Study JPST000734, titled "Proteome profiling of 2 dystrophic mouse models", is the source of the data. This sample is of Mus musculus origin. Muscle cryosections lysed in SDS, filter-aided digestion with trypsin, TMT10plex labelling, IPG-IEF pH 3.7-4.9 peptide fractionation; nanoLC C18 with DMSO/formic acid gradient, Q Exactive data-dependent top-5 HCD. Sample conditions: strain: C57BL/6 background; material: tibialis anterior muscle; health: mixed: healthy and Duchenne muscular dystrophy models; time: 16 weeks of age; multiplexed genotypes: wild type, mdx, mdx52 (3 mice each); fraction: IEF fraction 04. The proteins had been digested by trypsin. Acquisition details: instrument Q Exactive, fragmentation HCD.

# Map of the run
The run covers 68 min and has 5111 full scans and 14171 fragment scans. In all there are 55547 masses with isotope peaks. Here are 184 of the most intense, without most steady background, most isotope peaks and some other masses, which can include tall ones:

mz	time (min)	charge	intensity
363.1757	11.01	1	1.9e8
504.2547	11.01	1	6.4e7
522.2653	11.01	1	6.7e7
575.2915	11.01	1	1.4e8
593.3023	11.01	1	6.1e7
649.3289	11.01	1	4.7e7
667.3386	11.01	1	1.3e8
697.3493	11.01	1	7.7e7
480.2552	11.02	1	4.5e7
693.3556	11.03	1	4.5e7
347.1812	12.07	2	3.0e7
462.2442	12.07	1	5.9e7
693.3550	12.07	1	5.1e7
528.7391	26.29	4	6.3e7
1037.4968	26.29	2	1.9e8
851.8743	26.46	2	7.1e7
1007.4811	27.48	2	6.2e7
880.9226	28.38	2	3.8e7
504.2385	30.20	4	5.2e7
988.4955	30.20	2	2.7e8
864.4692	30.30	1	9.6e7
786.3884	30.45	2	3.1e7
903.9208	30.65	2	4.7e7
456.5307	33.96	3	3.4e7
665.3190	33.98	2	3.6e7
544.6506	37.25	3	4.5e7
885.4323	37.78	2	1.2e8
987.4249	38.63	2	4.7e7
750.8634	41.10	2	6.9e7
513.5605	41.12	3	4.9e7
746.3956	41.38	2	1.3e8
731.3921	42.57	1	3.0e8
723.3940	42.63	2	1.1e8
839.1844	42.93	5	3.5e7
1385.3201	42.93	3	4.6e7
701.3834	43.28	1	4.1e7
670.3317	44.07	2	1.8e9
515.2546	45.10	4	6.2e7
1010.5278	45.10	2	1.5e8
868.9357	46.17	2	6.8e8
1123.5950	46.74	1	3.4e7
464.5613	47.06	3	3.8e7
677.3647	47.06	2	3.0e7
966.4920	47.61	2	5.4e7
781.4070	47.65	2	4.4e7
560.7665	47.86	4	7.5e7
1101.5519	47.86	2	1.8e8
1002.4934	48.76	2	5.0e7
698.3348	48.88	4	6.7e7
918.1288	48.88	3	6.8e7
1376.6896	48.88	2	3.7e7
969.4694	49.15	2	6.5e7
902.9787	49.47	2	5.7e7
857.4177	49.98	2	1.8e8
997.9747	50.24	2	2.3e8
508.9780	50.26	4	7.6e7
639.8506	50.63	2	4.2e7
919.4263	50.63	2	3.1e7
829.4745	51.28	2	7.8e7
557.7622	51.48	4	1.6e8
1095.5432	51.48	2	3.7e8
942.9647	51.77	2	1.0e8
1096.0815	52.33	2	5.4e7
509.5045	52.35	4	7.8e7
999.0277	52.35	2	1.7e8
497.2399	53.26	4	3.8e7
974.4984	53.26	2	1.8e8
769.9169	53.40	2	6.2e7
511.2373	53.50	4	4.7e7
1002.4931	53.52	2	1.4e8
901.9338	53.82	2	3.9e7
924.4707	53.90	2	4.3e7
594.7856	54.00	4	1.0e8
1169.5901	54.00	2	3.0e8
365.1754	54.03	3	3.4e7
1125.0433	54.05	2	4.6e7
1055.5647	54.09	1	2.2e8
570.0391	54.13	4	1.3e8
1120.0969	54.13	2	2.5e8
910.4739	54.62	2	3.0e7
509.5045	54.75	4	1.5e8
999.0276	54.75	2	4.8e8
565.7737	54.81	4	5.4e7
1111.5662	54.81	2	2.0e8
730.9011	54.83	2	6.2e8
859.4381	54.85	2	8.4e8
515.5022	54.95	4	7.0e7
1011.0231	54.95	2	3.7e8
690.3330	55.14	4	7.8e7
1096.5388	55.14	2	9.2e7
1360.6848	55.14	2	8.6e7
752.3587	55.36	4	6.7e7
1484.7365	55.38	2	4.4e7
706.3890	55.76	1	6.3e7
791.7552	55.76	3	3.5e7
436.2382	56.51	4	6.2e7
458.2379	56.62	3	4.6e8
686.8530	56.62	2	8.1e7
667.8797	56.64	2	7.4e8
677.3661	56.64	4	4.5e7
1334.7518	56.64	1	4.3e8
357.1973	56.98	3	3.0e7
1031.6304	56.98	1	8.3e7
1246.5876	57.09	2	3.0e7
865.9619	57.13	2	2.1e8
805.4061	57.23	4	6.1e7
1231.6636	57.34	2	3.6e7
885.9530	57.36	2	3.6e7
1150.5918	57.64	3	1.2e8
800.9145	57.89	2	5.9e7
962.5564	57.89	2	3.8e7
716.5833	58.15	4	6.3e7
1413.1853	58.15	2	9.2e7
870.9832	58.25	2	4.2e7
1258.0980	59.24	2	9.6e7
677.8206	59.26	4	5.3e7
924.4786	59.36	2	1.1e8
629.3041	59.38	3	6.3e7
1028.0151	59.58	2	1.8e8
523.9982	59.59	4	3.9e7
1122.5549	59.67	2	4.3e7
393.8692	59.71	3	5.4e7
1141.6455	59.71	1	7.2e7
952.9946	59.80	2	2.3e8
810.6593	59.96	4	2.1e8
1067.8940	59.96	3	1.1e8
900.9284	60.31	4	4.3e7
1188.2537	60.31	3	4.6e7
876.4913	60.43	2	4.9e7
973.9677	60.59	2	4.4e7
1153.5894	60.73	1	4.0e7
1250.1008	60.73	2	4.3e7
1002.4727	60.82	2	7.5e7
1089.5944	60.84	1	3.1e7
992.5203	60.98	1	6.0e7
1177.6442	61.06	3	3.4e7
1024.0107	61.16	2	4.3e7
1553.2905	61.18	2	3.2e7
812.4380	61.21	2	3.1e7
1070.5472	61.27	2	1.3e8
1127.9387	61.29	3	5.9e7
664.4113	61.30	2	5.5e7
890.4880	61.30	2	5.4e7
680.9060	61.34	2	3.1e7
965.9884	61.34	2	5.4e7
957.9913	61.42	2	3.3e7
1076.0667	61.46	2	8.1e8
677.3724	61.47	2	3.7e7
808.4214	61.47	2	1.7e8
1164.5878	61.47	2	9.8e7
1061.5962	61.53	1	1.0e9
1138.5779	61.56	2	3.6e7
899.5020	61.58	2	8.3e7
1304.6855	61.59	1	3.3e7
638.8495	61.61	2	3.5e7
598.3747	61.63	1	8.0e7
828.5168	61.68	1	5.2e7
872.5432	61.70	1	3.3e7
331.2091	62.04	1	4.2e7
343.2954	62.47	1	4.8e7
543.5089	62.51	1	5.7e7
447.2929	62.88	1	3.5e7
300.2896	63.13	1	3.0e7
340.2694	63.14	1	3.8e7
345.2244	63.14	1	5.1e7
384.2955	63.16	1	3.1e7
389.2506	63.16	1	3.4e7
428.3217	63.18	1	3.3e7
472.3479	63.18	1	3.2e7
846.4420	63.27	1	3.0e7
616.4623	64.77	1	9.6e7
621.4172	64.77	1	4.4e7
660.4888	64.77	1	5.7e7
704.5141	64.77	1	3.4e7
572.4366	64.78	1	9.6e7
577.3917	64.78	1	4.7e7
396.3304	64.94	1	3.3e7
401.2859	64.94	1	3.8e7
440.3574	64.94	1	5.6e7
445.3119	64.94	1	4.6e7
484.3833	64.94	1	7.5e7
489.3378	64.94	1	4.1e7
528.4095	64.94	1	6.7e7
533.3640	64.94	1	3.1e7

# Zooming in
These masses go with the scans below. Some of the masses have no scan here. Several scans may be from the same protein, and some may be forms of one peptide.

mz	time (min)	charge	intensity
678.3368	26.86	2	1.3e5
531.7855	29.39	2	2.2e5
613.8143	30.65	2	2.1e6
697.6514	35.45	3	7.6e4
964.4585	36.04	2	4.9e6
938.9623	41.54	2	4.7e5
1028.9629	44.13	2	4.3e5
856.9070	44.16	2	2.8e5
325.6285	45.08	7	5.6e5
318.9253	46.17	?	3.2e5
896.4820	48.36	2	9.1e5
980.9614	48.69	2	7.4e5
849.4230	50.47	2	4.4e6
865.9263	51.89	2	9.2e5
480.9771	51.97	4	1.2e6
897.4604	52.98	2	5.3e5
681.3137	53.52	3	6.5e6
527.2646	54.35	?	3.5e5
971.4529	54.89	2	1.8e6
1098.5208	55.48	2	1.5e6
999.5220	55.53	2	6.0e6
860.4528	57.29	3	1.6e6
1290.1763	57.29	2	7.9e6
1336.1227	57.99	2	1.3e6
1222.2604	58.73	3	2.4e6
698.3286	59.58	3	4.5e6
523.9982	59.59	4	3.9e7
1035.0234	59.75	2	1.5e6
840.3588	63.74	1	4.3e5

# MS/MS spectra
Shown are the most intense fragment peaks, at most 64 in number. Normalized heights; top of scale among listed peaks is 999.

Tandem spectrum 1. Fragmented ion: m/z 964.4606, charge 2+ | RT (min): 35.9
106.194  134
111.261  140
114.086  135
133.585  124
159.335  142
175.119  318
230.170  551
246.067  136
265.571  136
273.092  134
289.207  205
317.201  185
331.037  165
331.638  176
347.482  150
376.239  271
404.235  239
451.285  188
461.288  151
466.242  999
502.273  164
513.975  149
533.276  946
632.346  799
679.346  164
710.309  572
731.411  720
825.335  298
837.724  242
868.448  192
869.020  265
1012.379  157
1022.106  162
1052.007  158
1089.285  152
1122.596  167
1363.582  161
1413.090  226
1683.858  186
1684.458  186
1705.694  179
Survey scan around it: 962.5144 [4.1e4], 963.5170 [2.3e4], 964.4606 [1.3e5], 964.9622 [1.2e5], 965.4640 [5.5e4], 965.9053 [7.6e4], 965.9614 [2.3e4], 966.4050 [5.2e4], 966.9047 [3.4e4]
Potential peptides:
  (+229.16)-SSEVVLSGDDEDYQR | firm
Annotation:
106.194  134 ?
111.261  140 ?
114.086  135 ?
133.585  124 ?
159.335  142 ?
175.119  318 y1
230.170  551 whole tag
246.067  136 ?
265.571  136 ?
273.092  134 ?
289.207  205 a1
317.201  185 b1
331.037  165 ?
331.638  176 ?
347.482  150 ?
376.239  271 a2
404.235  239 b2
451.285  188 ?
461.288  151 ?
466.242  999 y3
502.273  164 ?
513.975  149 ?
533.276  946 b3
632.346  799 b4
679.346  164 ?
710.309  572 y5
731.411  720 b5
825.335  298 y6
837.724  242 ?
868.448  192 ?
869.020  265 ?
1012.379  157 ?
1022.106  162 ?
1052.007  158 ?
1089.285  152 ?
1122.596  167 ?
1363.582  161 ?
1413.090  226 ?
1683.858  186 ?
1684.458  186 ?
1705.694  179 ?

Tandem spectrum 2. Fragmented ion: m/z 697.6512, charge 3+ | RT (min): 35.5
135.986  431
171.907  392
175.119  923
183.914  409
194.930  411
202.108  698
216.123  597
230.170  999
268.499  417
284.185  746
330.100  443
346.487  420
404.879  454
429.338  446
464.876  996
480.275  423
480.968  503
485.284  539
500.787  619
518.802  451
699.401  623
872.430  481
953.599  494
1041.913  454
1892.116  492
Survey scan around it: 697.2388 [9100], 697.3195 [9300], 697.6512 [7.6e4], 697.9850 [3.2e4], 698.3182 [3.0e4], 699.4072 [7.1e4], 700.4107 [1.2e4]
Potential peptides: unknown

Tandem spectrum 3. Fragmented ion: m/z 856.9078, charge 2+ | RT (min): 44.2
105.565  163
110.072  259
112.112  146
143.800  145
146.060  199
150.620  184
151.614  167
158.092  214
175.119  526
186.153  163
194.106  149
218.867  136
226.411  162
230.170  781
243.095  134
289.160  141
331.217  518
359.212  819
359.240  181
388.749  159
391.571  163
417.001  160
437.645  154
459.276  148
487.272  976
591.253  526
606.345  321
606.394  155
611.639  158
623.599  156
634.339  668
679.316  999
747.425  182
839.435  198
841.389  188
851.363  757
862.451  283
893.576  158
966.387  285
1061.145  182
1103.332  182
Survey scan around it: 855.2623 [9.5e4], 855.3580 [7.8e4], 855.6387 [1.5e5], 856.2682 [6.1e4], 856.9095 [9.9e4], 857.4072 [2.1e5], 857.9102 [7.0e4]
Potential peptides:
  (+229.16)-EQFLDGDAW(+31.99)TNR | good
Annotation:
105.565  163 ?
110.072  259 ?
112.112  146 ?
143.800  145 ?
146.060  199 ?
150.620  184 ?
151.614  167 ?
158.092  214 y1-NH3
175.119  526 y1
186.153  163 ?
194.106  149 ?
218.867  136 ?
226.411  162 ?
230.170  781 whole tag
243.095  134 ?
289.160  141 y2
331.217  518 a1
359.212  819 b1
359.240  181 ?
388.749  159 ?
391.571  163 ?
417.001  160 ?
437.645  154 ?
459.276  148 a2
487.272  976 b2
591.253  526 y4-NH3
606.345  321 a3
606.394  155 ?
611.639  158 ?
623.599  156 ?
634.339  668 b3
679.316  999 y5
747.425  182 b4
839.435  198 ?
841.389  188 ?
851.363  757 y7
862.451  283 b5
893.576  158 ?
966.387  285 y8
1061.145  182 ?
1103.332  182 ?

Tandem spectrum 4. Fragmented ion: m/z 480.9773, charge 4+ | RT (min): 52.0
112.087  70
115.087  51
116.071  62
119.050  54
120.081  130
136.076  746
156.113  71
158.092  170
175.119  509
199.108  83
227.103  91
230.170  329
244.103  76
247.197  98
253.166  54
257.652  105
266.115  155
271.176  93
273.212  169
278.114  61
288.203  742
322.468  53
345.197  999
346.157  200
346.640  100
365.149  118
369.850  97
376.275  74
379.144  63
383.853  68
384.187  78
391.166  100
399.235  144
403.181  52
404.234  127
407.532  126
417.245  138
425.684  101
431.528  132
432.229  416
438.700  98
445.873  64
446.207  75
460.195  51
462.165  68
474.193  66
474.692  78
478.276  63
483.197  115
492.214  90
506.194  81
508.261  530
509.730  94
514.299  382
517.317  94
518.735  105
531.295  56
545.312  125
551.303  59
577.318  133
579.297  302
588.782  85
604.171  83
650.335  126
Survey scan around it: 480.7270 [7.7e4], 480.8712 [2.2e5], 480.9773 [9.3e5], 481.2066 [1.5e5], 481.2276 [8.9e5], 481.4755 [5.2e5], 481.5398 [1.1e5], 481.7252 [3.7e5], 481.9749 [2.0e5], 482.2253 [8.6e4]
Potential peptides:
  (+229.16)-DYAAYNVLDDPELR plus a calcium ion in place of two protons (+37.947 Da), site not determined | good
Annotation:
112.087  70 immonium R-NH3
115.087  51 ?
116.071  62 ?
119.050  54 ?
120.081  130 ?
136.076  746 immonium Y
156.113  71 ?
158.092  170 y1-NH3
175.119  509 y1
199.108  83 internal-PE-CO
227.103  91 internal-PE
230.170  329 whole tag
244.103  76 ?
247.197  98 ?
253.166  54 ?
257.652  105 y4^2
266.115  155 ?
271.176  93 y2-NH3
273.212  169 ?
278.114  61 internal-YN
288.203  742 y2
322.468  53 ?
345.197  999 b1
346.157  200 ?
346.640  100 ?
365.149  118 ?
369.850  97 ?
376.275  74 ?
379.144  63 ?
383.853  68 ?
384.187  78 ?
391.166  100 ?
399.235  144 y3-H2O
403.181  52 ?
404.234  127 ?
407.532  126 ?
417.245  138 y3
425.684  101 ?
431.528  132 ?
432.229  416 ?
438.700  98 ?
445.873  64 ?
446.207  75 ?
460.195  51 ?
462.165  68 ?
474.193  66 ?
474.692  78 ?
478.276  63 ?
483.197  115 ?
492.214  90 ?
506.194  81 ?
508.261  530 b2
509.730  94 ?
514.299  382 y4
517.317  94 ?
518.735  105 ?
531.295  56 ?
545.312  125 ?
551.303  59 a3
577.318  133 ?
579.297  302 b3
588.782  85 ?
604.171  83 ?
650.335  126 b4

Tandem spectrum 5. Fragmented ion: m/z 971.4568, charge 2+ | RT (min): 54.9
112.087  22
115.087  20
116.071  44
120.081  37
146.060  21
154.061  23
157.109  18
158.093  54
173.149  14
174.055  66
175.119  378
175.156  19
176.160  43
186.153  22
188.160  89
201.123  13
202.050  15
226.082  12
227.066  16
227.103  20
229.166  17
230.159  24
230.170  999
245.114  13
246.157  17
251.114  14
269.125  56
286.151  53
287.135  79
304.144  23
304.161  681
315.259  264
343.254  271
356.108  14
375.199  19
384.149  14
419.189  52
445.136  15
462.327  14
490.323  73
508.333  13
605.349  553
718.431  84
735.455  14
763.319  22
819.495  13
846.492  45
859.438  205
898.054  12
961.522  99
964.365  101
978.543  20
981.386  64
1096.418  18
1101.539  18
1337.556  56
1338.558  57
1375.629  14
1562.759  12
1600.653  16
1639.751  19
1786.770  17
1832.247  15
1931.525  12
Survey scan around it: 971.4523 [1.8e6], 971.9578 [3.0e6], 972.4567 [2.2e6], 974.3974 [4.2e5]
Potential peptides:
  (+229.16)-IFDLQDW(+31.99)SQEDER | good
Annotation:
112.087  22 immonium R-NH3
115.087  20 ?
116.071  44 ?
120.081  37 immonium F
146.060  21 ?
154.061  23 ?
157.109  18 y1-H2O
158.093  54 y1-NH3
173.149  14 ?
174.055  66 ?
175.119  378 y1
175.156  19 ?
176.160  43 ?
186.153  22 ?
188.160  89 ?
201.123  13 ?
202.050  15 ?
226.082  12 ?
227.066  16 ?
227.103  20 ?
229.166  17 ?
230.159  24 ?
230.170  999 whole tag
245.114  13 ?
246.157  17 ?
251.114  14 ?
269.125  56 ?
286.151  53 y2-H2O
287.135  79 y2-NH3
304.144  23 ?
304.161  681 y2
315.259  264 a1
343.254  271 b1
356.108  14 ?
375.199  19 ?
384.149  14 ?
419.189  52 y3
445.136  15 ?
462.327  14 a2
490.323  73 b2
508.333  13 ?
605.349  553 b3
718.431  84 b4
735.455  14 ?
763.319  22 y6
819.495  13 ?
846.492  45 b5
859.438  205 ?
898.054  12 ?
961.522  99 b6
964.365  101 y7-NH3
978.543  20 ?
981.386  64 y7
1096.418  18 y8
1101.539  18 ?
1337.556  56 y10
1338.558  57 y10+i
1375.629  14 ?
1562.759  12 ?
1600.653  16 ?
1639.751  19 ?
1786.770  17 ?
1832.247  15 ?
1931.525  12 ?

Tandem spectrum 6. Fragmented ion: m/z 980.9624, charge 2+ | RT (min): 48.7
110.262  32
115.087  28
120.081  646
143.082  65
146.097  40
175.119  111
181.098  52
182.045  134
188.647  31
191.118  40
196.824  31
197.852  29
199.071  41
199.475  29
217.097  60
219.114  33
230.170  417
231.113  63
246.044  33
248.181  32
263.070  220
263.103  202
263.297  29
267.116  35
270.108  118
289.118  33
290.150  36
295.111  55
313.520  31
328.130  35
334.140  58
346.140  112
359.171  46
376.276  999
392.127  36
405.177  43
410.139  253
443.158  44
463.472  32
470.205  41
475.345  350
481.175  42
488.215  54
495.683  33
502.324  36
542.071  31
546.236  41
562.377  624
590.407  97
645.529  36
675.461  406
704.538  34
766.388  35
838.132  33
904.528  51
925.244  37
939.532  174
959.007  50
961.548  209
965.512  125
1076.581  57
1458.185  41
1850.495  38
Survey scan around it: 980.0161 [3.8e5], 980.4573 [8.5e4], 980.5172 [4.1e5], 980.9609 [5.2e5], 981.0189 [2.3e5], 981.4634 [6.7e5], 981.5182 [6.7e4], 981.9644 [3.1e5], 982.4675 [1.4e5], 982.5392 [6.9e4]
Potential peptides:
  AAFDM(+15.99)FDADGGGDISVK(+229.16) | firm
Annotation:
110.262  32 ?
115.087  28 a2
120.081  646 immonium F
143.082  65 b2
146.097  40 ?
175.119  111 ?
181.098  52 ?
182.045  134 ?
188.647  31 ?
191.118  40 internal-AF-CO
196.824  31 ?
197.852  29 ?
199.071  41 ?
199.475  29 ?
217.097  60 ?
219.114  33 internal-AF
230.170  417 whole tag
231.113  63 ?
246.044  33 ?
248.181  32 ?
263.070  220 internal-DM(+15.99)
263.103  202 internal-FD
263.297  29 ?
267.116  35 internal-M(+15.99)F-CO
270.108  118 ?
289.118  33 ?
290.150  36 b3
295.111  55 internal-M(+15.99)F
313.520  31 ?
328.130  35 ?
334.140  58 internal-AFD
346.140  112 ?
359.171  46 ?
376.276  999 y1
392.127  36 ?
405.177  43 b4
410.139  253 internal-FDM(+15.99)
443.158  44 ?
463.472  32 ?
470.205  41 ?
475.345  350 y2
481.175  42 internal-AFDM(+15.99)
488.215  54 b5-CH4SO
495.683  33 ?
502.324  36 ?
542.071  31 ?
546.236  41 ?
562.377  624 y3
590.407  97 ?
645.529  36 ?
675.461  406 y4
704.538  34 ?
766.388  35 ?
838.132  33 ?
904.528  51 y7
925.244  37 ?
939.532  174 ?
959.007  50 ?
961.548  209 y8
965.512  125 ?
1076.581  57 y9
1458.185  41 ?
1850.495  38 ?

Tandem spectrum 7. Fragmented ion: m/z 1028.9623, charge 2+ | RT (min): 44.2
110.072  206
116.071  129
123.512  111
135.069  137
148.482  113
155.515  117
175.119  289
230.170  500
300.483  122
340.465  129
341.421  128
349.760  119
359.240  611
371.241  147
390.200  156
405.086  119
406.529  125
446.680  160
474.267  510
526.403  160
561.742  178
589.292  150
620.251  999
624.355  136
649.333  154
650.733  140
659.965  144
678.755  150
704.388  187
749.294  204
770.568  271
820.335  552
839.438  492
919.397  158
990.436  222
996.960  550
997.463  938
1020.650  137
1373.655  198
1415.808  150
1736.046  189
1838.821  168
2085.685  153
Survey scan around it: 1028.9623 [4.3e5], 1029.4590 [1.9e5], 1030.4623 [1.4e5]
Potential peptides:
  (+229.16)-C(+57.02)DDEAVAEIC(+57.02)TEM(+15.99)LR | firm
Annotation:
110.072  206 ?
116.071  129 ?
123.512  111 ?
135.069  137 ?
148.482  113 ?
155.515  117 ?
175.119  289 y1
230.170  500 whole tag
300.483  122 ?
340.465  129 ?
341.421  128 ?
349.760  119 ?
359.240  611 ?
371.241  147 y3-CH4SO
390.200  156 b1
405.086  119 ?
406.529  125 ?
446.680  160 ?
474.267  510 ?
526.403  160 ?
561.742  178 ?
589.292  150 ?
620.251  999 b3
624.355  136 ?
649.333  154 ?
650.733  140 ?
659.965  144 ?
678.755  150 ?
704.388  187 ?
749.294  204 b4
770.568  271 ?
820.335  552 b5
839.438  492 ?
919.397  158 b6
990.436  222 b7
996.960  550 p-CH4SO^2
997.463  938 p-CH4SO^2+i
1020.650  137 ?
1373.655  198 ?
1415.808  150 ?
1736.046  189 ?
1838.821  168 ?
2085.685  153 ?

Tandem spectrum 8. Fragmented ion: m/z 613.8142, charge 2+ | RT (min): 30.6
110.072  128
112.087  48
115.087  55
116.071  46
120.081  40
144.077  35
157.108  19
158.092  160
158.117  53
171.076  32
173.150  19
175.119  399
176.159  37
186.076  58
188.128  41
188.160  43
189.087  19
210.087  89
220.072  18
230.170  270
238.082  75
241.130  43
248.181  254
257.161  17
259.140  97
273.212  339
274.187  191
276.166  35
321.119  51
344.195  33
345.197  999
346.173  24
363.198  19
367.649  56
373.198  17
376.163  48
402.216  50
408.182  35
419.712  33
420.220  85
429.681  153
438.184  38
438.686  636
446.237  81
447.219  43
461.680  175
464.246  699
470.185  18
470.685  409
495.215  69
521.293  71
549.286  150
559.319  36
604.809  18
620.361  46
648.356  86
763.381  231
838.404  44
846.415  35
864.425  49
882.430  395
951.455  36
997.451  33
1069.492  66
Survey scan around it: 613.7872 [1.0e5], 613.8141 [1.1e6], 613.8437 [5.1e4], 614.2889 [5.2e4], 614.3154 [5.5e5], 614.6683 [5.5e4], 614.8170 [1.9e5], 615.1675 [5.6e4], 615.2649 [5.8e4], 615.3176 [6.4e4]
Potential peptides:
  (+229.16)-N(+0.98)GFVDTSTR | firm
Annotation:
110.072  128 ?
112.087  48 immonium R-NH3
115.087  55 ?
116.071  46 ?
120.081  40 immonium F
144.077  35 ?
157.108  19 y1-H2O
158.092  160 y1-NH3
158.117  53 ?
171.076  32 internal-TS-H2O
173.150  19 ?
175.119  399 y1
176.159  37 ?
186.076  58 ?
188.128  41 ?
188.160  43 ?
189.087  19 internal-TS
210.087  89 ?
220.072  18 ?
230.170  270 whole tag
238.082  75 ?
241.130  43 ?
248.181  254 ?
257.161  17 ?
259.140  97 y2-NH3
273.212  339 ?
274.187  191 ?
276.166  35 y2
321.119  51 ?
344.195  33 ?
345.197  999 b1
346.173  24 y3-NH3
363.198  19 y3
367.649  56 ?
373.198  17 ?
376.163  48 ?
402.216  50 b2
408.182  35 ?
419.712  33 ?
420.220  85 ?
429.681  153 ?
438.184  38 ?
438.686  636 ?
446.237  81 y4-H2O
447.219  43 y4-NH3
461.680  175 ?
464.246  699 y4
470.185  18 ?
470.685  409 ?
495.215  69 ?
521.293  71 a3
549.286  150 b3
559.319  36 ?
604.809  18 p-H2O^2
620.361  46 a4
648.356  86 b4
763.381  231 b5
838.404  44 ?
846.415  35 b6-H2O
864.425  49 b6
882.430  395 y8
951.455  36 b7
997.451  33 ?
1069.492  66 ?

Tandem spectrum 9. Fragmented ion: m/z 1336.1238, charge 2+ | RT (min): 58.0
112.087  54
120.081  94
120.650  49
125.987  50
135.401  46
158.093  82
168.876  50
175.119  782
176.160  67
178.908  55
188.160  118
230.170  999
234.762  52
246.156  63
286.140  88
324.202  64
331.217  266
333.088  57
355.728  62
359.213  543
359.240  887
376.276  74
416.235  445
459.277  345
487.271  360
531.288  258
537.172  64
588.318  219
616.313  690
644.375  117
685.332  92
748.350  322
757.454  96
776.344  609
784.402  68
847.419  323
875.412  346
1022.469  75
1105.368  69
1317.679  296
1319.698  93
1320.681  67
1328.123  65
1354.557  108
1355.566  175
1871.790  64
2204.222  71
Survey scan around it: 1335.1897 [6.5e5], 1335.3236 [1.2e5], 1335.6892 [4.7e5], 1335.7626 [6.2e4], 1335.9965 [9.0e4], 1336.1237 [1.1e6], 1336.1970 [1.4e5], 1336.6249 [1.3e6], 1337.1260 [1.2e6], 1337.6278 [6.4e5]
Potential peptides:
  (+229.16)-EGAEC(+57.02)VFC(+57.02)GDEC(+57.02)TGLLLGDLAR | firm
Annotation:
112.087  54 immonium R-NH3
120.081  94 immonium F
120.650  49 ?
125.987  50 ?
135.401  46 ?
158.093  82 y1-NH3
168.876  50 ?
175.119  782 y1
176.160  67 ?
178.908  55 ?
188.160  118 ?
230.170  999 whole tag
234.762  52 ?
246.156  63 y2
286.140  88 internal-LGD
324.202  64 ?
331.217  266 a1
333.088  57 internal-C(+57.02)GD
355.728  62 ?
359.213  543 b1
359.240  887 y3
376.276  74 ?
416.235  445 b2
459.277  345 a3
487.271  360 b3
531.288  258 y5
537.172  64 ?
588.318  219 a4
616.313  690 b4
644.375  117 y6
685.332  92 ?
748.350  322 a5
757.454  96 y7
776.344  609 b5
784.402  68 ?
847.419  323 a6
875.412  346 b6
1022.469  75 b7
1105.368  69 ?
1317.679  296 y12
1319.698  93 ?
1320.681  67 ?
1328.123  65 ?
1354.557  108 b10
1355.566  175 b10+i
1871.790  64 ?
2204.222  71 ?

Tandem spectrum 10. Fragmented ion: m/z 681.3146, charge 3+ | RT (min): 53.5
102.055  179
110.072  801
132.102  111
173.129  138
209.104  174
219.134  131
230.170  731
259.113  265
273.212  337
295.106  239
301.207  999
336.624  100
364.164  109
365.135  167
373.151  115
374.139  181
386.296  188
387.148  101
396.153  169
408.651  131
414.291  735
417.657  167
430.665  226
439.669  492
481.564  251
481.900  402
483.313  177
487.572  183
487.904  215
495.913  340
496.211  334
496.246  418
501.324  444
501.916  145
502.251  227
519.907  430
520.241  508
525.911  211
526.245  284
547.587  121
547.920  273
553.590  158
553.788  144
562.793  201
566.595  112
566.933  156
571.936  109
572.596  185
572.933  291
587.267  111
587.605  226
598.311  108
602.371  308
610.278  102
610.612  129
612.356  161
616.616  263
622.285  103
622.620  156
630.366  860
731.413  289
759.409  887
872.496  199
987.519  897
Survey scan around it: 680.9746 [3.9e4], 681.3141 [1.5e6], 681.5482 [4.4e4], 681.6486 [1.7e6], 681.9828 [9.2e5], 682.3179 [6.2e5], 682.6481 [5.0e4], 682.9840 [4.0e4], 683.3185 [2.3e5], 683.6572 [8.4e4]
Potential peptides: no reliable match

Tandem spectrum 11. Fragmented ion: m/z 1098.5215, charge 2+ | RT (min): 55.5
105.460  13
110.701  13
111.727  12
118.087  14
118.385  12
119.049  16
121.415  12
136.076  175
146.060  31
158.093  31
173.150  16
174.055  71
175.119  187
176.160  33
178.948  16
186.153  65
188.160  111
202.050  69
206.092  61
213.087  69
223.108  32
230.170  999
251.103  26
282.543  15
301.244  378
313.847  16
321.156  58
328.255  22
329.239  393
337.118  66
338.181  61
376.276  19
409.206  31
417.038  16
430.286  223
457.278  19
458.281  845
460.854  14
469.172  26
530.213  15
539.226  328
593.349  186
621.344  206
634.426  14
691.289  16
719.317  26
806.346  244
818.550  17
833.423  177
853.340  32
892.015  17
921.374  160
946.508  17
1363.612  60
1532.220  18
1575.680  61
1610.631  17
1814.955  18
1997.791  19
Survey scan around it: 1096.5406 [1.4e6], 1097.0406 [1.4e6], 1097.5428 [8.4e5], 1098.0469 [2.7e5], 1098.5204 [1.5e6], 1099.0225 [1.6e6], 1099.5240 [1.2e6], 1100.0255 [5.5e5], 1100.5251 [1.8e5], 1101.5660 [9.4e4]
Potential peptides:
  (+229.16)-VEYPDLTIDDSYW(+31.99)YR | good
Annotation:
105.460  13 ?
110.701  13 ?
111.727  12 ?
118.087  14 ?
118.385  12 ?
119.049  16 ?
121.415  12 ?
136.076  175 immonium Y
146.060  31 ?
158.093  31 y1-NH3
173.150  16 ?
174.055  71 ?
175.119  187 y1
176.160  33 ?
178.948  16 ?
186.153  65 ?
188.160  111 ?
202.050  69 ?
206.092  61 ?
213.087  69 internal-PD
223.108  32 internal-SY-CO
230.170  999 whole tag
251.103  26 internal-SY
282.543  15 ?
301.244  378 a1
313.847  16 ?
321.156  58 y2-NH3
328.255  22 ?
329.239  393 b1
337.118  66 ?
338.181  61 y2
376.276  19 ?
409.206  31 ?
417.038  16 ?
430.286  223 a2
457.278  19 ?
458.281  845 b2
460.854  14 ?
469.172  26 internal-SYW(+31.99)
530.213  15 ?
539.226  328 y3-NH3
593.349  186 a3
621.344  206 b3
634.426  14 ?
691.289  16 ?
719.317  26 y4
806.346  244 y5
818.550  17 ?
833.423  177 b5
853.340  32 ?
892.015  17 ?
921.374  160 y6
946.508  17 b6
1363.612  60 y10
1532.220  18 ?
1575.680  61 ?
1610.631  17 ?
1814.955  18 ?
1997.791  19 ?

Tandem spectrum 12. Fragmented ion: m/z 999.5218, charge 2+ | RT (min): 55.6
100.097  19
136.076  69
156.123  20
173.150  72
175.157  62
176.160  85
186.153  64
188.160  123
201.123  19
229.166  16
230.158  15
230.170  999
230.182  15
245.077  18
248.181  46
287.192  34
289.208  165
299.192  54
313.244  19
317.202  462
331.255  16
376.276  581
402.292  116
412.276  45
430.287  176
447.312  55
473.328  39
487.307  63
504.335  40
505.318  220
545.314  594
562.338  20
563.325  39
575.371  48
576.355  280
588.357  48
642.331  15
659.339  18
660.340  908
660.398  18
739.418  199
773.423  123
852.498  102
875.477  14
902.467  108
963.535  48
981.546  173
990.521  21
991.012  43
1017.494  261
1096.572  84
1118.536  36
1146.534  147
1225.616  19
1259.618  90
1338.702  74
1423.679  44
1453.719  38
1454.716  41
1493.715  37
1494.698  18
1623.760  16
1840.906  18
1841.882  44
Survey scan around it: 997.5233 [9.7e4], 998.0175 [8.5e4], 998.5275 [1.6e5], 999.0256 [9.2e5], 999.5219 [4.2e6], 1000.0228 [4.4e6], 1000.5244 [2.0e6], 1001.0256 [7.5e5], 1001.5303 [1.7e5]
Potential peptides:
  (+229.16)-SIDDLEDELYAQ(+0.98)K(+229.16) | good
Annotation:
100.097  19 ?
136.076  69 immonium Y
156.123  20 ?
173.150  72 ?
175.157  62 ?
176.160  85 ?
186.153  64 ?
188.160  123 ?
201.123  19 ?
229.166  16 ?
230.158  15 ?
230.170  999 whole tag
230.182  15 ?
245.077  18 internal-ED
248.181  46 ?
287.192  34 ?
289.208  165 a1
299.192  54 ?
313.244  19 ?
317.202  462 b1
331.255  16 ?
376.276  581 y1
402.292  116 a2
412.276  45 b2-H2O
430.287  176 b2
447.312  55 ?
473.328  39 ?
487.307  63 y2-H2O
504.335  40 ?
505.318  220 y2
545.314  594 b3
562.338  20 ?
563.325  39 ?
575.371  48 ?
576.355  280 y3
588.357  48 ?
642.331  15 b4-H2O
659.339  18 ?
660.340  908 b4
660.398  18 ?
739.418  199 y4
773.423  123 b5
852.498  102 y5
875.477  14 ?
902.467  108 b6
963.535  48 y6-H2O
981.546  173 y6
990.521  21 p-H2O^2
991.012  43 p-NH3^2
1017.494  261 b7
1096.572  84 y7
1118.536  36 a8
1146.534  147 b8
1225.616  19 y8
1259.618  90 b9
1338.702  74 y9
1423.679  44 ?
1453.719  38 y10
1454.716  41 y10+i
1493.715  37 b11
1494.698  18 ?
1623.760  16 ?
1840.906  18 ?
1841.882  44 ?

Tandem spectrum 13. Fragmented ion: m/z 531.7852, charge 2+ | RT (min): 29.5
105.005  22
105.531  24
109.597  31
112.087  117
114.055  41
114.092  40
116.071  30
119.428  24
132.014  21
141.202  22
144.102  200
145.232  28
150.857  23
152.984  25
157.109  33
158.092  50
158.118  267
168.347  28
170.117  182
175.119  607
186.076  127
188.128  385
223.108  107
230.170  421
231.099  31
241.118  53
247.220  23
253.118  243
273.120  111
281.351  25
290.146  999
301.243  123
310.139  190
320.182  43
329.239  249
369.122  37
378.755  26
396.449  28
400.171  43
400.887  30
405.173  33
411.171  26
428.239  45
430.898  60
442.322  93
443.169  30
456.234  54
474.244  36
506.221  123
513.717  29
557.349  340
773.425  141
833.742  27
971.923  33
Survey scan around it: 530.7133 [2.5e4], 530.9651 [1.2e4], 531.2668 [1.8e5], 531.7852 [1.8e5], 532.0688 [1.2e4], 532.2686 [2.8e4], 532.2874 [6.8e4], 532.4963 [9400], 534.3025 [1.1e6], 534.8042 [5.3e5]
Potential peptides:
  (+229.16)-VSLEDDR | tentative
Annotation:
105.005  22 ?
105.531  24 ?
109.597  31 ?
112.087  117 immonium R-NH3
114.055  41 ?
114.092  40 ?
116.071  30 ?
119.428  24 ?
132.014  21 ?
141.202  22 ?
144.102  200 ?
145.232  28 ?
150.857  23 ?
152.984  25 ?
157.109  33 y1-H2O
158.092  50 y1-NH3
158.118  267 ?
168.347  28 ?
170.117  182 ?
175.119  607 y1
186.076  127 ?
188.128  385 ?
223.108  107 ?
230.170  421 whole tag
231.099  31 ?
241.118  53 ?
247.220  23 ?
253.118  243 ?
273.120  111 y2-NH3
281.351  25 ?
290.146  999 y2
301.243  123 a1
310.139  190 ?
320.182  43 ?
329.239  249 b1
369.122  37 ?
378.755  26 ?
396.449  28 ?
400.171  43 ?
400.887  30 ?
405.173  33 y3
411.171  26 ?
428.239  45 ?
430.898  60 ?
442.322  93 ?
443.169  30 ?
456.234  54 ?
474.244  36 ?
506.221  123 ?
513.717  29 ?
557.349  340 ?
773.425  141 b5
833.742  27 ?
971.923  33 ?

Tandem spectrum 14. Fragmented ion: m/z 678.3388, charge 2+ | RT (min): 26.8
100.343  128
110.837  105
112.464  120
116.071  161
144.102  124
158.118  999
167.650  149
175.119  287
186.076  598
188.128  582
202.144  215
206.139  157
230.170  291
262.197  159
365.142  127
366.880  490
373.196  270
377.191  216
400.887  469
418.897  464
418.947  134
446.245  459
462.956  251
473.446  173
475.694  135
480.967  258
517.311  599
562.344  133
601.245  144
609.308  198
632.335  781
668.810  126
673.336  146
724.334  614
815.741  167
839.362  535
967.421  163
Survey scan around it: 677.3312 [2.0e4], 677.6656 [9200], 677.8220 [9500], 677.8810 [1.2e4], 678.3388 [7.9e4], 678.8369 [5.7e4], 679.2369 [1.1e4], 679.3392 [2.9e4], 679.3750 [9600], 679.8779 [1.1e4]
Potential peptides:
  (+229.16)-SEYN(+0.98)DQLTR | firm
Annotation:
100.343  128 ?
110.837  105 ?
112.464  120 ?
116.071  161 ?
144.102  124 ?
158.118  999 ?
167.650  149 ?
175.119  287 y1
186.076  598 ?
188.128  582 ?
202.144  215 ?
206.139  157 ?
230.170  291 whole tag
262.197  159 ?
365.142  127 ?
366.880  490 ?
373.196  270 ?
377.191  216 ?
400.887  469 ?
418.897  464 ?
418.947  134 ?
446.245  459 b2
462.956  251 ?
473.446  173 ?
475.694  135 ?
480.967  258 ?
517.311  599 y4
562.344  133 ?
601.245  144 ?
609.308  198 b3
632.335  781 y5
668.810  126 ?
673.336  146 ?
724.334  614 b4
815.741  167 ?
839.362  535 b5
967.421  163 b6

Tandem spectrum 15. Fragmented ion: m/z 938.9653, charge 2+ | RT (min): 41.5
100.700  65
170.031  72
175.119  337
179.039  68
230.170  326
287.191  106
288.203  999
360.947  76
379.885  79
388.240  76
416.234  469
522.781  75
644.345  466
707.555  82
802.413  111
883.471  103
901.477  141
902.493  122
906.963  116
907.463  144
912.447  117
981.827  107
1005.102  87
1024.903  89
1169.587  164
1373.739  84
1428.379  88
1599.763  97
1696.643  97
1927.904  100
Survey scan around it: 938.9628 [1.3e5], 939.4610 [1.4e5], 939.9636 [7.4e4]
Potential peptides:
  (+229.16)-GEIDASVPEM(+15.99)EADLR | firm
Annotation:
100.700  65 ?
170.031  72 ?
175.119  337 y1
179.039  68 ?
230.170  326 whole tag
287.191  106 b1
288.203  999 y2
360.947  76 ?
379.885  79 ?
388.240  76 a2
416.234  469 b2
522.781  75 ?
644.345  466 b4
707.555  82 ?
802.413  111 b6
883.471  103 b7-H2O
901.477  141 b7
902.493  122 ?
906.963  116 p-CH4SO^2
907.463  144 p-CH4SO^2+i
912.447  117 y8-CH4SO
981.827  107 ?
1005.102  87 ?
1024.903  89 ?
1169.587  164 y11-CH4SO
1373.739  84 ?
1428.379  88 ?
1599.763  97 ?
1696.643  97 ?
1927.904  100 ?

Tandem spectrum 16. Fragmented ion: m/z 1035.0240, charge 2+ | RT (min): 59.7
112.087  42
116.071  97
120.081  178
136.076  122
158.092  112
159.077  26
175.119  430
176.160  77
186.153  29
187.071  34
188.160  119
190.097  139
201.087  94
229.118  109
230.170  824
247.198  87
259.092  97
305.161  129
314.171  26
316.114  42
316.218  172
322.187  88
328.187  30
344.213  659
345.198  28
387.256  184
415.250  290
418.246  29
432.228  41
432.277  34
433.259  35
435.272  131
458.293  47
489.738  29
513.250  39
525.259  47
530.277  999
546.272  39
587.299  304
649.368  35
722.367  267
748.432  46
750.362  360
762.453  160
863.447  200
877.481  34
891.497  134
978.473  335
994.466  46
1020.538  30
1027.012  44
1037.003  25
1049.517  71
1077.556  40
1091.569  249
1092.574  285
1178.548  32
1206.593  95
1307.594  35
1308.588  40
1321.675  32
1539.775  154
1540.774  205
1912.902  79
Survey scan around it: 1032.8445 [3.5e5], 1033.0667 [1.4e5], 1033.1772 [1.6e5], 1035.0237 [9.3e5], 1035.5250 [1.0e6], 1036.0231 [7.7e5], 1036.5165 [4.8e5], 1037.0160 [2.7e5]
Potential peptides:
  (+229.16)-NADGYIDAEELAE(+14.02)IFR | good
Annotation:
112.087  42 immonium R-NH3
116.071  97 ?
120.081  178 immonium F
136.076  122 immonium Y
158.092  112 y1-NH3
159.077  26 internal-AD-CO
175.119  430 y1
176.160  77 ?
186.153  29 ?
187.071  34 internal-AD
188.160  119 ?
190.097  139 ?
201.087  94 internal-AE
229.118  109 internal-ID
230.170  824 whole tag
247.198  87 ?
259.092  97 internal-EE
305.161  129 y2-NH3
314.171  26 internal-ELA
316.114  42 internal-DAE
316.218  172 a1
322.187  88 y2
328.187  30 internal-LAE(+14.02)
344.213  659 b1
345.198  28 ?
387.256  184 a2
415.250  290 b2
418.246  29 y3-NH3
432.228  41 ?
432.277  34 ?
433.259  35 ?
435.272  131 y3
458.293  47 ?
489.738  29 ?
513.250  39 b3-NH3
525.259  47 ?
530.277  999 b3
546.272  39 ?
587.299  304 b4
649.368  35 y5
722.367  267 a5
748.432  46 ?
750.362  360 b5
762.453  160 y6
863.447  200 b6
877.481  34 ?
891.497  134 y7
978.473  335 b7
994.466  46 ?
1020.538  30 y8
1027.012  44 ?
1037.003  25 ?
1049.517  71 b8
1077.556  40 ?
1091.569  249 y9
1092.574  285 y9+i
1178.548  32 b9
1206.593  95 y10
1307.594  35 b10
1308.588  40 b10+i
1321.675  32 ?
1539.775  154 y13
1540.774  205 y13+i
1912.902  79 ?

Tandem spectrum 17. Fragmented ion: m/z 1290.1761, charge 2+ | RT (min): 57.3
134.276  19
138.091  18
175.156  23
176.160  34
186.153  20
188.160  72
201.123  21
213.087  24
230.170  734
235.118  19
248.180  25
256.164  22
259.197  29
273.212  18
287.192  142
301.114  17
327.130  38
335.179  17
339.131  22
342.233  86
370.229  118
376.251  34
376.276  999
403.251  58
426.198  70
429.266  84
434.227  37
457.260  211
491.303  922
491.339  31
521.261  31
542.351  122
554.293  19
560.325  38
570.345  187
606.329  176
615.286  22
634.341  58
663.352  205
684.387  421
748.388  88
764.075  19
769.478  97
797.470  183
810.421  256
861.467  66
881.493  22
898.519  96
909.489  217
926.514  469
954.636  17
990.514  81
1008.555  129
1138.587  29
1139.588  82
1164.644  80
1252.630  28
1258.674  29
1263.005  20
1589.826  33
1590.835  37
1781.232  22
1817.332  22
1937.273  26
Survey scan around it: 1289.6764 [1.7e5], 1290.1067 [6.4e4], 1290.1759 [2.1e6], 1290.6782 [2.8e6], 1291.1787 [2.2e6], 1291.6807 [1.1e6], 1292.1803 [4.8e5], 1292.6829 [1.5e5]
Potential peptides:
  (+229.16)-GM(+15.99)SLNLEPDNVGVVVFGN(+0.98)DK(+229.16) | firm
Annotation:
134.276  19 ?
138.091  18 ?
175.156  23 ?
176.160  34 ?
186.153  20 ?
188.160  72 ?
201.123  21 internal-SL
213.087  24 internal-PD
230.170  734 whole tag
235.118  19 ?
248.180  25 ?
256.164  22 internal-VGV
259.197  29 a1
273.212  18 ?
287.192  142 b1
301.114  17 ?
327.130  38 internal-PDN
335.179  17 ?
339.131  22 ?
342.233  86 ?
370.229  118 b2-CH4SO
376.251  34 ?
376.276  999 y1
403.251  58 ?
426.198  70 internal-PDNV
429.266  84 ?
434.227  37 b2
457.260  211 b3-CH4SO
491.303  922 y2
491.339  31 ?
521.261  31 b3
542.351  122 ?
554.293  19 ?
560.325  38 ?
570.345  187 b4-CH4SO
606.329  176 y3
615.286  22 ?
634.341  58 b4
663.352  205 y4
684.387  421 b5-CH4SO
748.388  88 b5
764.075  19 ?
769.478  97 ?
797.470  183 b6-CH4SO
810.421  256 y5
861.467  66 b6
881.493  22 ?
898.519  96 ?
909.489  217 y6
926.514  469 b7-CH4SO
954.636  17 ?
990.514  81 b7
1008.555  129 y7
1138.587  29 b9-CH4SO
1139.588  82 ?
1164.644  80 y9
1252.630  28 b10-CH4SO
1258.674  29 ?
1263.005  20 ?
1589.826  33 y13
1590.835  37 y13+i
1781.232  22 ?
1817.332  22 ?
1937.273  26 ?

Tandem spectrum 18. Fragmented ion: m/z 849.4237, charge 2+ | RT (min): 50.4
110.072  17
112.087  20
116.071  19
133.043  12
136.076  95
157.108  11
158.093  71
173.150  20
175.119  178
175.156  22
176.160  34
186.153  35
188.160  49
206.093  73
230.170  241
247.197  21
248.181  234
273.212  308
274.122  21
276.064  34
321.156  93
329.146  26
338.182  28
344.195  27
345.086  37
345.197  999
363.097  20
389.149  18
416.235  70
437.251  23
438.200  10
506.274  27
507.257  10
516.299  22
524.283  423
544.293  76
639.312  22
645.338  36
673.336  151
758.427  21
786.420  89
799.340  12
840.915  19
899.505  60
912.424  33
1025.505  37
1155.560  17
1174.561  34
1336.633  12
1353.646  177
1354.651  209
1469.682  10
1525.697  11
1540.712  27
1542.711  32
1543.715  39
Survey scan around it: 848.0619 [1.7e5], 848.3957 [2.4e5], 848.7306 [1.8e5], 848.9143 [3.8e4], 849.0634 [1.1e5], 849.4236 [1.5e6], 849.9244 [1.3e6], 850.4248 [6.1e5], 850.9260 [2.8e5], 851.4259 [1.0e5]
Potential peptides:
  (+229.16)-N(+0.98)AQEILC(+57.02)DSVYR | firm
Annotation:
110.072  17 ?
112.087  20 immonium R-NH3
116.071  19 ?
133.043  12 immonium C(cam)
136.076  95 immonium Y
157.108  11 y1-H2O
158.093  71 y1-NH3
173.150  20 ?
175.119  178 y1
175.156  22 ?
176.160  34 ?
186.153  35 ?
188.160  49 ?
206.093  73 ?
230.170  241 whole tag
247.197  21 ?
248.181  234 ?
273.212  308 ?
274.122  21 internal-LC(+57.02)
276.064  34 internal-C(+57.02)D
321.156  93 y2-NH3
329.146  26 internal-AQE
338.182  28 y2
344.195  27 ?
345.086  37 internal-C(+57.02)DS-H2O
345.197  999 b1
363.097  20 internal-C(+57.02)DS
389.149  18 internal-LC(+57.02)D
416.235  70 b2
437.251  23 y3
438.200  10 ?
506.274  27 y4-H2O
507.257  10 y4-NH3
516.299  22 a3
524.283  423 y4
544.293  76 b3
639.312  22 y5
645.338  36 a4
673.336  151 b4
758.427  21 a5
786.420  89 b5
799.340  12 y6
840.915  19 p-NH3^2
899.505  60 b6
912.424  33 y7
1025.505  37 y8
1155.560  17 ?
1174.561  34 b8
1336.633  12 ?
1353.646  177 y11
1354.651  209 y11+i
1469.682  10 ?
1525.697  11 ?
1540.712  27 ?
1542.711  32 ?
1543.715  39 ?

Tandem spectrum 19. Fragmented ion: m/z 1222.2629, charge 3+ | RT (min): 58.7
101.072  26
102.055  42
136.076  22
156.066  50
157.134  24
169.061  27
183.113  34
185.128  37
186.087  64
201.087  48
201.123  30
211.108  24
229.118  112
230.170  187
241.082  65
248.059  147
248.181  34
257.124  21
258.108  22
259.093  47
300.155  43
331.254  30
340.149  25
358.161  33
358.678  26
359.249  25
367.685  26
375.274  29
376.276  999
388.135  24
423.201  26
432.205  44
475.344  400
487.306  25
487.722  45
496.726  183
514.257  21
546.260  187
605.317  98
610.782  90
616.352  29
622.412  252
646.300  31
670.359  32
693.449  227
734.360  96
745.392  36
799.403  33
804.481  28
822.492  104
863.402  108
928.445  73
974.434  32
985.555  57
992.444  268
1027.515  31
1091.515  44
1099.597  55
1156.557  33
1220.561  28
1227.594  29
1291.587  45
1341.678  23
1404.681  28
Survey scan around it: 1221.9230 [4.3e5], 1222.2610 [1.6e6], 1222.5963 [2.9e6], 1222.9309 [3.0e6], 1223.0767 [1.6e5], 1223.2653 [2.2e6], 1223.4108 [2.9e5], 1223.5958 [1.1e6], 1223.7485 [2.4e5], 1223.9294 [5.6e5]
Potential peptides:
  (+229.16)-LTEDEVEK(+100.02)LM(+15.99)AGQEDSNGC(+57.02)INYEAFVK(+229.16) with an M+1 precursor | speculative
  (+229.16)-LTEDEVEK(+100.02)LM(+15.99)AGQEDSN(+0.98)GC(+57.02)INYEAFVK(+229.16) | speculative
Deamidation and a 13C precursor both add about 1 Da.
Annotation, assuming the first:
101.072  26 immonium Q
102.055  42 immonium E
136.076  22 immonium Y
156.066  50 ?
157.134  24 ?
169.061  27 ?
183.113  34 ?
185.128  37 ?
186.087  64 internal-GQ
201.087  48 internal-EA
201.123  30 internal-EV-CO
211.108  24 internal-EV-H2O
229.118  112 internal-EV
230.170  187 whole tag
241.082  65 ?
248.059  147 ?
248.181  34 ?
257.124  21 internal-AGQ
258.108  22 internal-QE
259.093  47 ?
300.155  43 ?
331.254  30 ?
340.149  25 internal-EK(+100.02)-H2O
358.161  33 internal-EK(+100.02)
358.678  26 ?
359.249  25 y1-NH3
367.685  26 ?
375.274  29 ?
376.276  999 y1
388.135  24 ?
423.201  26 ?
432.205  44 ?
475.344  400 y2
487.306  25 ?
487.722  45 ?
496.726  183 ?
514.257  21 ?
546.260  187 ?
605.317  98 ?
610.782  90 ?
616.352  29 ?
622.412  252 y3
646.300  31 ?
670.359  32 b4-H2O
693.449  227 y4
734.360  96 ?
745.392  36 ?
799.403  33 b5-H2O
804.481  28 y5-H2O
822.492  104 y5
863.402  108 ?
928.445  73 ?
974.434  32 ?
985.555  57 y6
992.444  268 ?
1027.515  31 b7-H2O
1091.515  44 ?
1099.597  55 y7
1156.557  33 ?
1220.561  28 ?
1227.594  29 ?
1291.587  45 ?
1341.678  23 ?
1404.681  28 ?

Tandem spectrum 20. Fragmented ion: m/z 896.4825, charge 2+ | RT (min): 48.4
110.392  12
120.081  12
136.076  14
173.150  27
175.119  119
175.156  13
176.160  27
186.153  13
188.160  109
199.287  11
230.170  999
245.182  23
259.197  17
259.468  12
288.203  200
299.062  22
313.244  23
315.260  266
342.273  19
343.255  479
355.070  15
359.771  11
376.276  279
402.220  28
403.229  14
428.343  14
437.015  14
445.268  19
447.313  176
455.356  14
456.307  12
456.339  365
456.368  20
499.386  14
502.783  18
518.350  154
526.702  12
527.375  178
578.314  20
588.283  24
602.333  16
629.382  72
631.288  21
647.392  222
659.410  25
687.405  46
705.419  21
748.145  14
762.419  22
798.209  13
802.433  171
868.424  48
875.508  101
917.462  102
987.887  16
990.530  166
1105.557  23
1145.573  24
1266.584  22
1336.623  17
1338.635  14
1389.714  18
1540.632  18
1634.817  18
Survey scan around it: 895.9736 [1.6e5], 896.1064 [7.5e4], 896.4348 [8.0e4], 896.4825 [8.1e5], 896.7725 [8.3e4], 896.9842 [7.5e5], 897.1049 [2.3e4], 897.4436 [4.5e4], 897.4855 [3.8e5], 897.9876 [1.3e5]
Potential peptides:
  (+229.16)-ILAC(+57.02)DDLDEAAK(+229.16) | firm
Annotation:
110.392  12 ?
120.081  12 ?
136.076  14 ?
173.150  27 ?
175.119  119 ?
175.156  13 ?
176.160  27 ?
186.153  13 ?
188.160  109 ?
199.287  11 ?
230.170  999 whole tag
245.182  23 ?
259.197  17 ?
259.468  12 ?
288.203  200 ?
299.062  22 ?
313.244  23 ?
315.260  266 a1
342.273  19 ?
343.255  479 b1
355.070  15 ?
359.771  11 ?
376.276  279 y1
402.220  28 ?
403.229  14 ?
428.343  14 a2
437.015  14 ?
445.268  19 ?
447.313  176 y2
455.356  14 ?
456.307  12 ?
456.339  365 b2
456.368  20 ?
499.386  14 a3
502.783  18 ?
518.350  154 y3
526.702  12 ?
527.375  178 b3
578.314  20 ?
588.283  24 ?
602.333  16 ?
629.382  72 y4-H2O
631.288  21 ?
647.392  222 y4
659.410  25 a4
687.405  46 b4
705.419  21 ?
748.145  14 ?
762.419  22 y5
798.209  13 ?
802.433  171 b5
868.424  48 ?
875.508  101 y6
917.462  102 b6
987.887  16 ?
990.530  166 y7
1105.557  23 y8
1145.573  24 b8
1266.584  22 ?
1336.623  17 y10
1338.635  14 ?
1389.714  18 ?
1540.632  18 ?
1634.817  18 ?

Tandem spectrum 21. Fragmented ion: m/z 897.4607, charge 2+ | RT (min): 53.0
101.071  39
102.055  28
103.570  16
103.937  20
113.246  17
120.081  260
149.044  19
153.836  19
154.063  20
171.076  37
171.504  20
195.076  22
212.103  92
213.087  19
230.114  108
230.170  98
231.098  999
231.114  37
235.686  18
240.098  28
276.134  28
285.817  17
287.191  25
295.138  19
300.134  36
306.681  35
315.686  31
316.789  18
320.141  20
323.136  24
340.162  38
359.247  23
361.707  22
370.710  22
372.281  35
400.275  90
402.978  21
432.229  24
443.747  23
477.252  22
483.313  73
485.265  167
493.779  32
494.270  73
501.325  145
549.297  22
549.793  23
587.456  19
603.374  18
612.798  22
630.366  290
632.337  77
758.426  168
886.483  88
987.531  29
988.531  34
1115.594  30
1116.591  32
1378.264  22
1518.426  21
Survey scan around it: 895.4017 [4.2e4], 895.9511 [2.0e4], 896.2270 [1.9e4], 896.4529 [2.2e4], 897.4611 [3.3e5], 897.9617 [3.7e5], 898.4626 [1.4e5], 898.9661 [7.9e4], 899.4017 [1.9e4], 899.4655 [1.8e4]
Potential peptides:
  (+229.16)-GLTEQQTQFTSLPD | firm
Annotation:
101.071  39 immonium Q
102.055  28 immonium E
103.570  16 ?
103.937  20 ?
113.246  17 ?
120.081  260 immonium F
149.044  19 ?
153.836  19 ?
154.063  20 ?
171.076  37 ?
171.504  20 ?
195.076  22 ?
212.103  92 internal-QT-H2O
213.087  19 y2-H2O
230.114  108 internal-QT
230.170  98 whole tag
231.098  999 y2
231.114  37 ?
235.686  18 ?
240.098  28 ?
276.134  28 internal-QF
285.817  17 ?
287.191  25 b1
295.138  19 ?
300.134  36 ?
306.681  35 ?
315.686  31 ?
316.789  18 ?
320.141  20 ?
323.136  24 ?
340.162  38 ?
359.247  23 ?
361.707  22 ?
370.710  22 ?
372.281  35 a2
400.275  90 b2
402.978  21 ?
432.229  24 ?
443.747  23 ?
477.252  22 ?
483.313  73 b3-H2O
485.265  167 ?
493.779  32 ?
494.270  73 ?
501.325  145 b3
549.297  22 ?
549.793  23 ?
587.456  19 ?
603.374  18 ?
612.798  22 ?
630.366  290 b4
632.337  77 ?
758.426  168 b5
886.483  88 b6
987.531  29 b7
988.531  34 b7+i
1115.594  30 b8
1116.591  32 b8+i
1378.264  22 ?
1518.426  21 ?

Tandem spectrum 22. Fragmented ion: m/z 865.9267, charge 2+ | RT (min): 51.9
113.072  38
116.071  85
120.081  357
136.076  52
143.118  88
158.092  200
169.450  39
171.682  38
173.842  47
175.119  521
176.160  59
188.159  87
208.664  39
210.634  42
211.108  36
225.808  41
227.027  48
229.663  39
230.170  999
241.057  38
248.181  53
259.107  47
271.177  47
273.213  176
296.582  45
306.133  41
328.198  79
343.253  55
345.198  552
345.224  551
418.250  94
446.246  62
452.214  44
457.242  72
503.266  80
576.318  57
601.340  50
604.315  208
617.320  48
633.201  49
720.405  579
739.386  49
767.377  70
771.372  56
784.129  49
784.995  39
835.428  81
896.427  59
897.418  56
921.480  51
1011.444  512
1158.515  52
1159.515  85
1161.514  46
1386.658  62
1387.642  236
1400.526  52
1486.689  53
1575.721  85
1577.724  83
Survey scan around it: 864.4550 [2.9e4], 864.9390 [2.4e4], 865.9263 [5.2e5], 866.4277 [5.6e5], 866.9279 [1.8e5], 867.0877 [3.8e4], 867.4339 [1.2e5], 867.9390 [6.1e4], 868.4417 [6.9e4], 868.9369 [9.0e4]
Potential peptides:
  (+229.16)-DTGTYEDFVEGLR | firm
Annotation:
113.072  38 ?
116.071  85 ?
120.081  357 immonium F
136.076  52 immonium Y
143.118  88 ?
158.092  200 y1-NH3
169.450  39 ?
171.682  38 ?
173.842  47 ?
175.119  521 y1
176.160  59 ?
188.159  87 ?
208.664  39 ?
210.634  42 ?
211.108  36 ?
225.808  41 ?
227.027  48 ?
229.663  39 ?
230.170  999 whole tag
241.057  38 ?
248.181  53 ?
259.107  47 ?
271.177  47 y2-NH3
273.213  176 ?
296.582  45 ?
306.133  41 ?
328.198  79 y3-NH3
343.253  55 ?
345.198  552 b1
345.224  551 y3
418.250  94 a2
446.246  62 b2
452.214  44 ?
457.242  72 y4-NH3
503.266  80 b3
576.318  57 a4
601.340  50 ?
604.315  208 b4
617.320  48 ?
633.201  49 ?
720.405  579 y6
739.386  49 a5
767.377  70 b5
771.372  56 ?
784.129  49 ?
784.995  39 ?
835.428  81 y7
896.427  59 b6
897.418  56 ?
921.480  51 ?
1011.444  512 b7
1158.515  52 b8
1159.515  85 ?
1161.514  46 ?
1386.658  62 y12
1387.642  236 ?
1400.526  52 ?
1486.689  53 ?
1575.721  85 ?
1577.724  83 ?

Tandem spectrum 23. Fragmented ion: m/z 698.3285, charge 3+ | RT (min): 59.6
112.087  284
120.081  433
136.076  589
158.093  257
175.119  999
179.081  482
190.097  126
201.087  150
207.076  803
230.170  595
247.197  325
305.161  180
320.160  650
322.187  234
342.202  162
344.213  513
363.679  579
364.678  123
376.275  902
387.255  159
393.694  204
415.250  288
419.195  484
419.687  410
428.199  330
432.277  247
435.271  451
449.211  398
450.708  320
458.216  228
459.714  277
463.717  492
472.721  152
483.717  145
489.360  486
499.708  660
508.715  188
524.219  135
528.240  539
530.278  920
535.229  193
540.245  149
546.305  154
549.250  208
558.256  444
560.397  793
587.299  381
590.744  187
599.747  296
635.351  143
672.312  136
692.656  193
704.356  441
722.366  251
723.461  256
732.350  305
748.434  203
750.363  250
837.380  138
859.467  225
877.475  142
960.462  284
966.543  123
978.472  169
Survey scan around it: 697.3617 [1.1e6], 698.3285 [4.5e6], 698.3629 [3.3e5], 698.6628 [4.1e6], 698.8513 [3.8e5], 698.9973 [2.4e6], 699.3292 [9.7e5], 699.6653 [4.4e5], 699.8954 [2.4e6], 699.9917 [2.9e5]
Relative to scan 16, this peptide measures about 23.93 Da heavier. The peaks in common include that scan's b2, b3, b4, b5, b7, y1, y2 and y3.
Potential peptides:
  (+229.16)-NADGYIDAEELAEIFR with a calcium ion in place of two protons (+37.947 Da) (unlocalised) | good
Annotation:
112.087  284 immonium R-NH3
120.081  433 immonium F
136.076  589 immonium Y
158.093  257 y1-NH3
175.119  999 y1
179.081  482 ?
190.097  126 ?
201.087  150 ?
207.076  803 ?
230.170  595 whole tag
247.197  325 ?
305.161  180 y2-NH3
320.160  650 ?
322.187  234 y2
342.202  162 ?
344.213  513 b1
363.679  579 ?
364.678  123 ?
376.275  902 ?
387.255  159 a2
393.694  204 ?
415.250  288 b2
419.195  484 ?
419.687  410 ?
428.199  330 ?
432.277  247 ?
435.271  451 y3
449.211  398 ?
450.708  320 ?
458.216  228 ?
459.714  277 ?
463.717  492 ?
472.721  152 ?
483.717  145 ?
489.360  486 ?
499.708  660 ?
508.715  188 ?
524.219  135 ?
528.240  539 ?
530.278  920 b3
535.229  193 ?
540.245  149 ?
546.305  154 y4-H2O
549.250  208 y9-H2O^2
558.256  444 y9^2
560.397  793 ?
587.299  381 b4
590.744  187 ?
599.747  296 ?
635.351  143 y5
672.312  136 y11^2
692.656  193 p-NH3^3
704.356  441 ?
722.366  251 a5
723.461  256 ?
732.350  305 b5-H2O
748.434  203 y6
750.363  250 b5
837.380  138 ?
859.467  225 y7-H2O
877.475  142 y7
960.462  284 b7-H2O
966.543  123 ?
978.472  169 b7

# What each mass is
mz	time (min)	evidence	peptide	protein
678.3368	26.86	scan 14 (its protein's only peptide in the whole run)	(+229.16)-SEYN(+0.98)DQLTR	Cpt2 (rests on one peptide)
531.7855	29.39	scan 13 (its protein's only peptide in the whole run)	(+229.16)-VSLEDDR (only a guess)	RIKEN cDNA 1700029H14 gene (E9PY36), if the peptide is right (rests on one peptide)
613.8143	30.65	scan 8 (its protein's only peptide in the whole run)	(+229.16)-N(+0.98)GFVDTSTR	Lrrc2 (rests on one peptide)
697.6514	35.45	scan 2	unknown	-
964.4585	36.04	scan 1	(+229.16)-SSEVVLSGDDEDYQR	Ahnak
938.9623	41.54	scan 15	(+229.16)-GEIDASVPEM(+15.99)EADLR	Ahnak
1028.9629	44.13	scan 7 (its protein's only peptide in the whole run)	(+229.16)-C(+57.02)DDEAVAEIC(+57.02)TEM(+15.99)LR	Smox (rests on one peptide)
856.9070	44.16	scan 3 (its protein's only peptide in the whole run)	(+229.16)-EQFLDGDAW(+31.99)TNR	Calr (rests on one peptide)
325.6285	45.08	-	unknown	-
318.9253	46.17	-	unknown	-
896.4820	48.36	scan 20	(+229.16)-ILAC(+57.02)DDLDEAAK(+229.16)	Sucla2
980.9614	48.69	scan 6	AAFDM(+15.99)FDADGGGDISVK(+229.16)	Tnnc2
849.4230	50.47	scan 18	(+229.16)-N(+0.98)AQEILC(+57.02)DSVYR	Neb
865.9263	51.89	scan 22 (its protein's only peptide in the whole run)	(+229.16)-DTGTYEDFVEGLR	Myl3 (rests on one peptide)
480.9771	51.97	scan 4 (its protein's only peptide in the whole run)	(+229.16)-DYAAYNVLDDPELR, carrying a calcium ion in place of two protons (+37.947 Da) at an undetermined site	Glrx5 (rests on one peptide)
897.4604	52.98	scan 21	(+229.16)-GLTEQQTQFTSLPD	Neb
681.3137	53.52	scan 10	unknown	-
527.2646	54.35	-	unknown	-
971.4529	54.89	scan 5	(+229.16)-IFDLQDW(+31.99)SQEDER	Sucla2
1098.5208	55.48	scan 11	(+229.16)-VEYPDLTIDDSYW(+31.99)YR	Lama2
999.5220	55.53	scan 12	(+229.16)-SIDDLEDELYAQ(+0.98)K(+229.16)	Tpm1
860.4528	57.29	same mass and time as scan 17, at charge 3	(+229.16)-GM(+15.99)SLNLEPDNVGVVVFGN(+0.98)DK(+229.16)	Atp5f1a
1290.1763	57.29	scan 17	(+229.16)-GM(+15.99)SLNLEPDNVGVVVFGN(+0.98)DK(+229.16)	Atp5f1a
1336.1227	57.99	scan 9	(+229.16)-EGAEC(+57.02)VFC(+57.02)GDEC(+57.02)TGLLLGDLAR	Lama2
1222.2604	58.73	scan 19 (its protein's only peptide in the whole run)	(+229.16)-LTEDEVEK(+100.02)LM(+15.99)AGQEDSNGC(+57.02)INYEAFVK(+229.16) with an M+1 precursor (only a guess)	Myl3, if the peptide is right (rests on one peptide)
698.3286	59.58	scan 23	(+229.16)-NADGYIDAEELAEIFR + a calcium ion in place of two protons (+37.947 Da) (site open)	Tnnc2
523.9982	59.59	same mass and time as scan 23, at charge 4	(+229.16)-NADGYIDAEELAEIFR with a calcium ion in place of two protons (+37.947 Da) (unlocalised)	Tnnc2
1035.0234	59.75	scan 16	(+229.16)-NADGYIDAEELAE(+14.02)IFR	Tnnc2
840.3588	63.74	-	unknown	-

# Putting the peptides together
- Scans 1 and 15: 2 peptides of AHNAK nucleoprotein (Ahnak, E9Q616). These scans cover residues 110-124 and 1909-1923 of its 5656 residues.
- Scans 5 and 20: 2 peptides of Succinate--CoA ligase [ADP-forming] subunit beta, mitochondrial (Sucla2, Q9Z2I9). These scans cover residues 288-300 and 427-438 of its 463 residues.
- Scans 6, 16 and 23: 2 peptides of Troponin C, skeletal muscle (Tnnc2, P20801). These scans cover residues 22-38 and 106-121 of its 160 residues.
- Scans 9 and 11: 2 peptides of Laminin subunit alpha-2 (Lama2, Q60675). These scans cover residues 1563-1584 and 2213-2227 of its 3118 residues.
- Scans 18 and 21: 2 peptides of Nebulin (Neb, A0A571BF58). These scans cover residues 240-253 and 4619-4630 of its 7523 residues.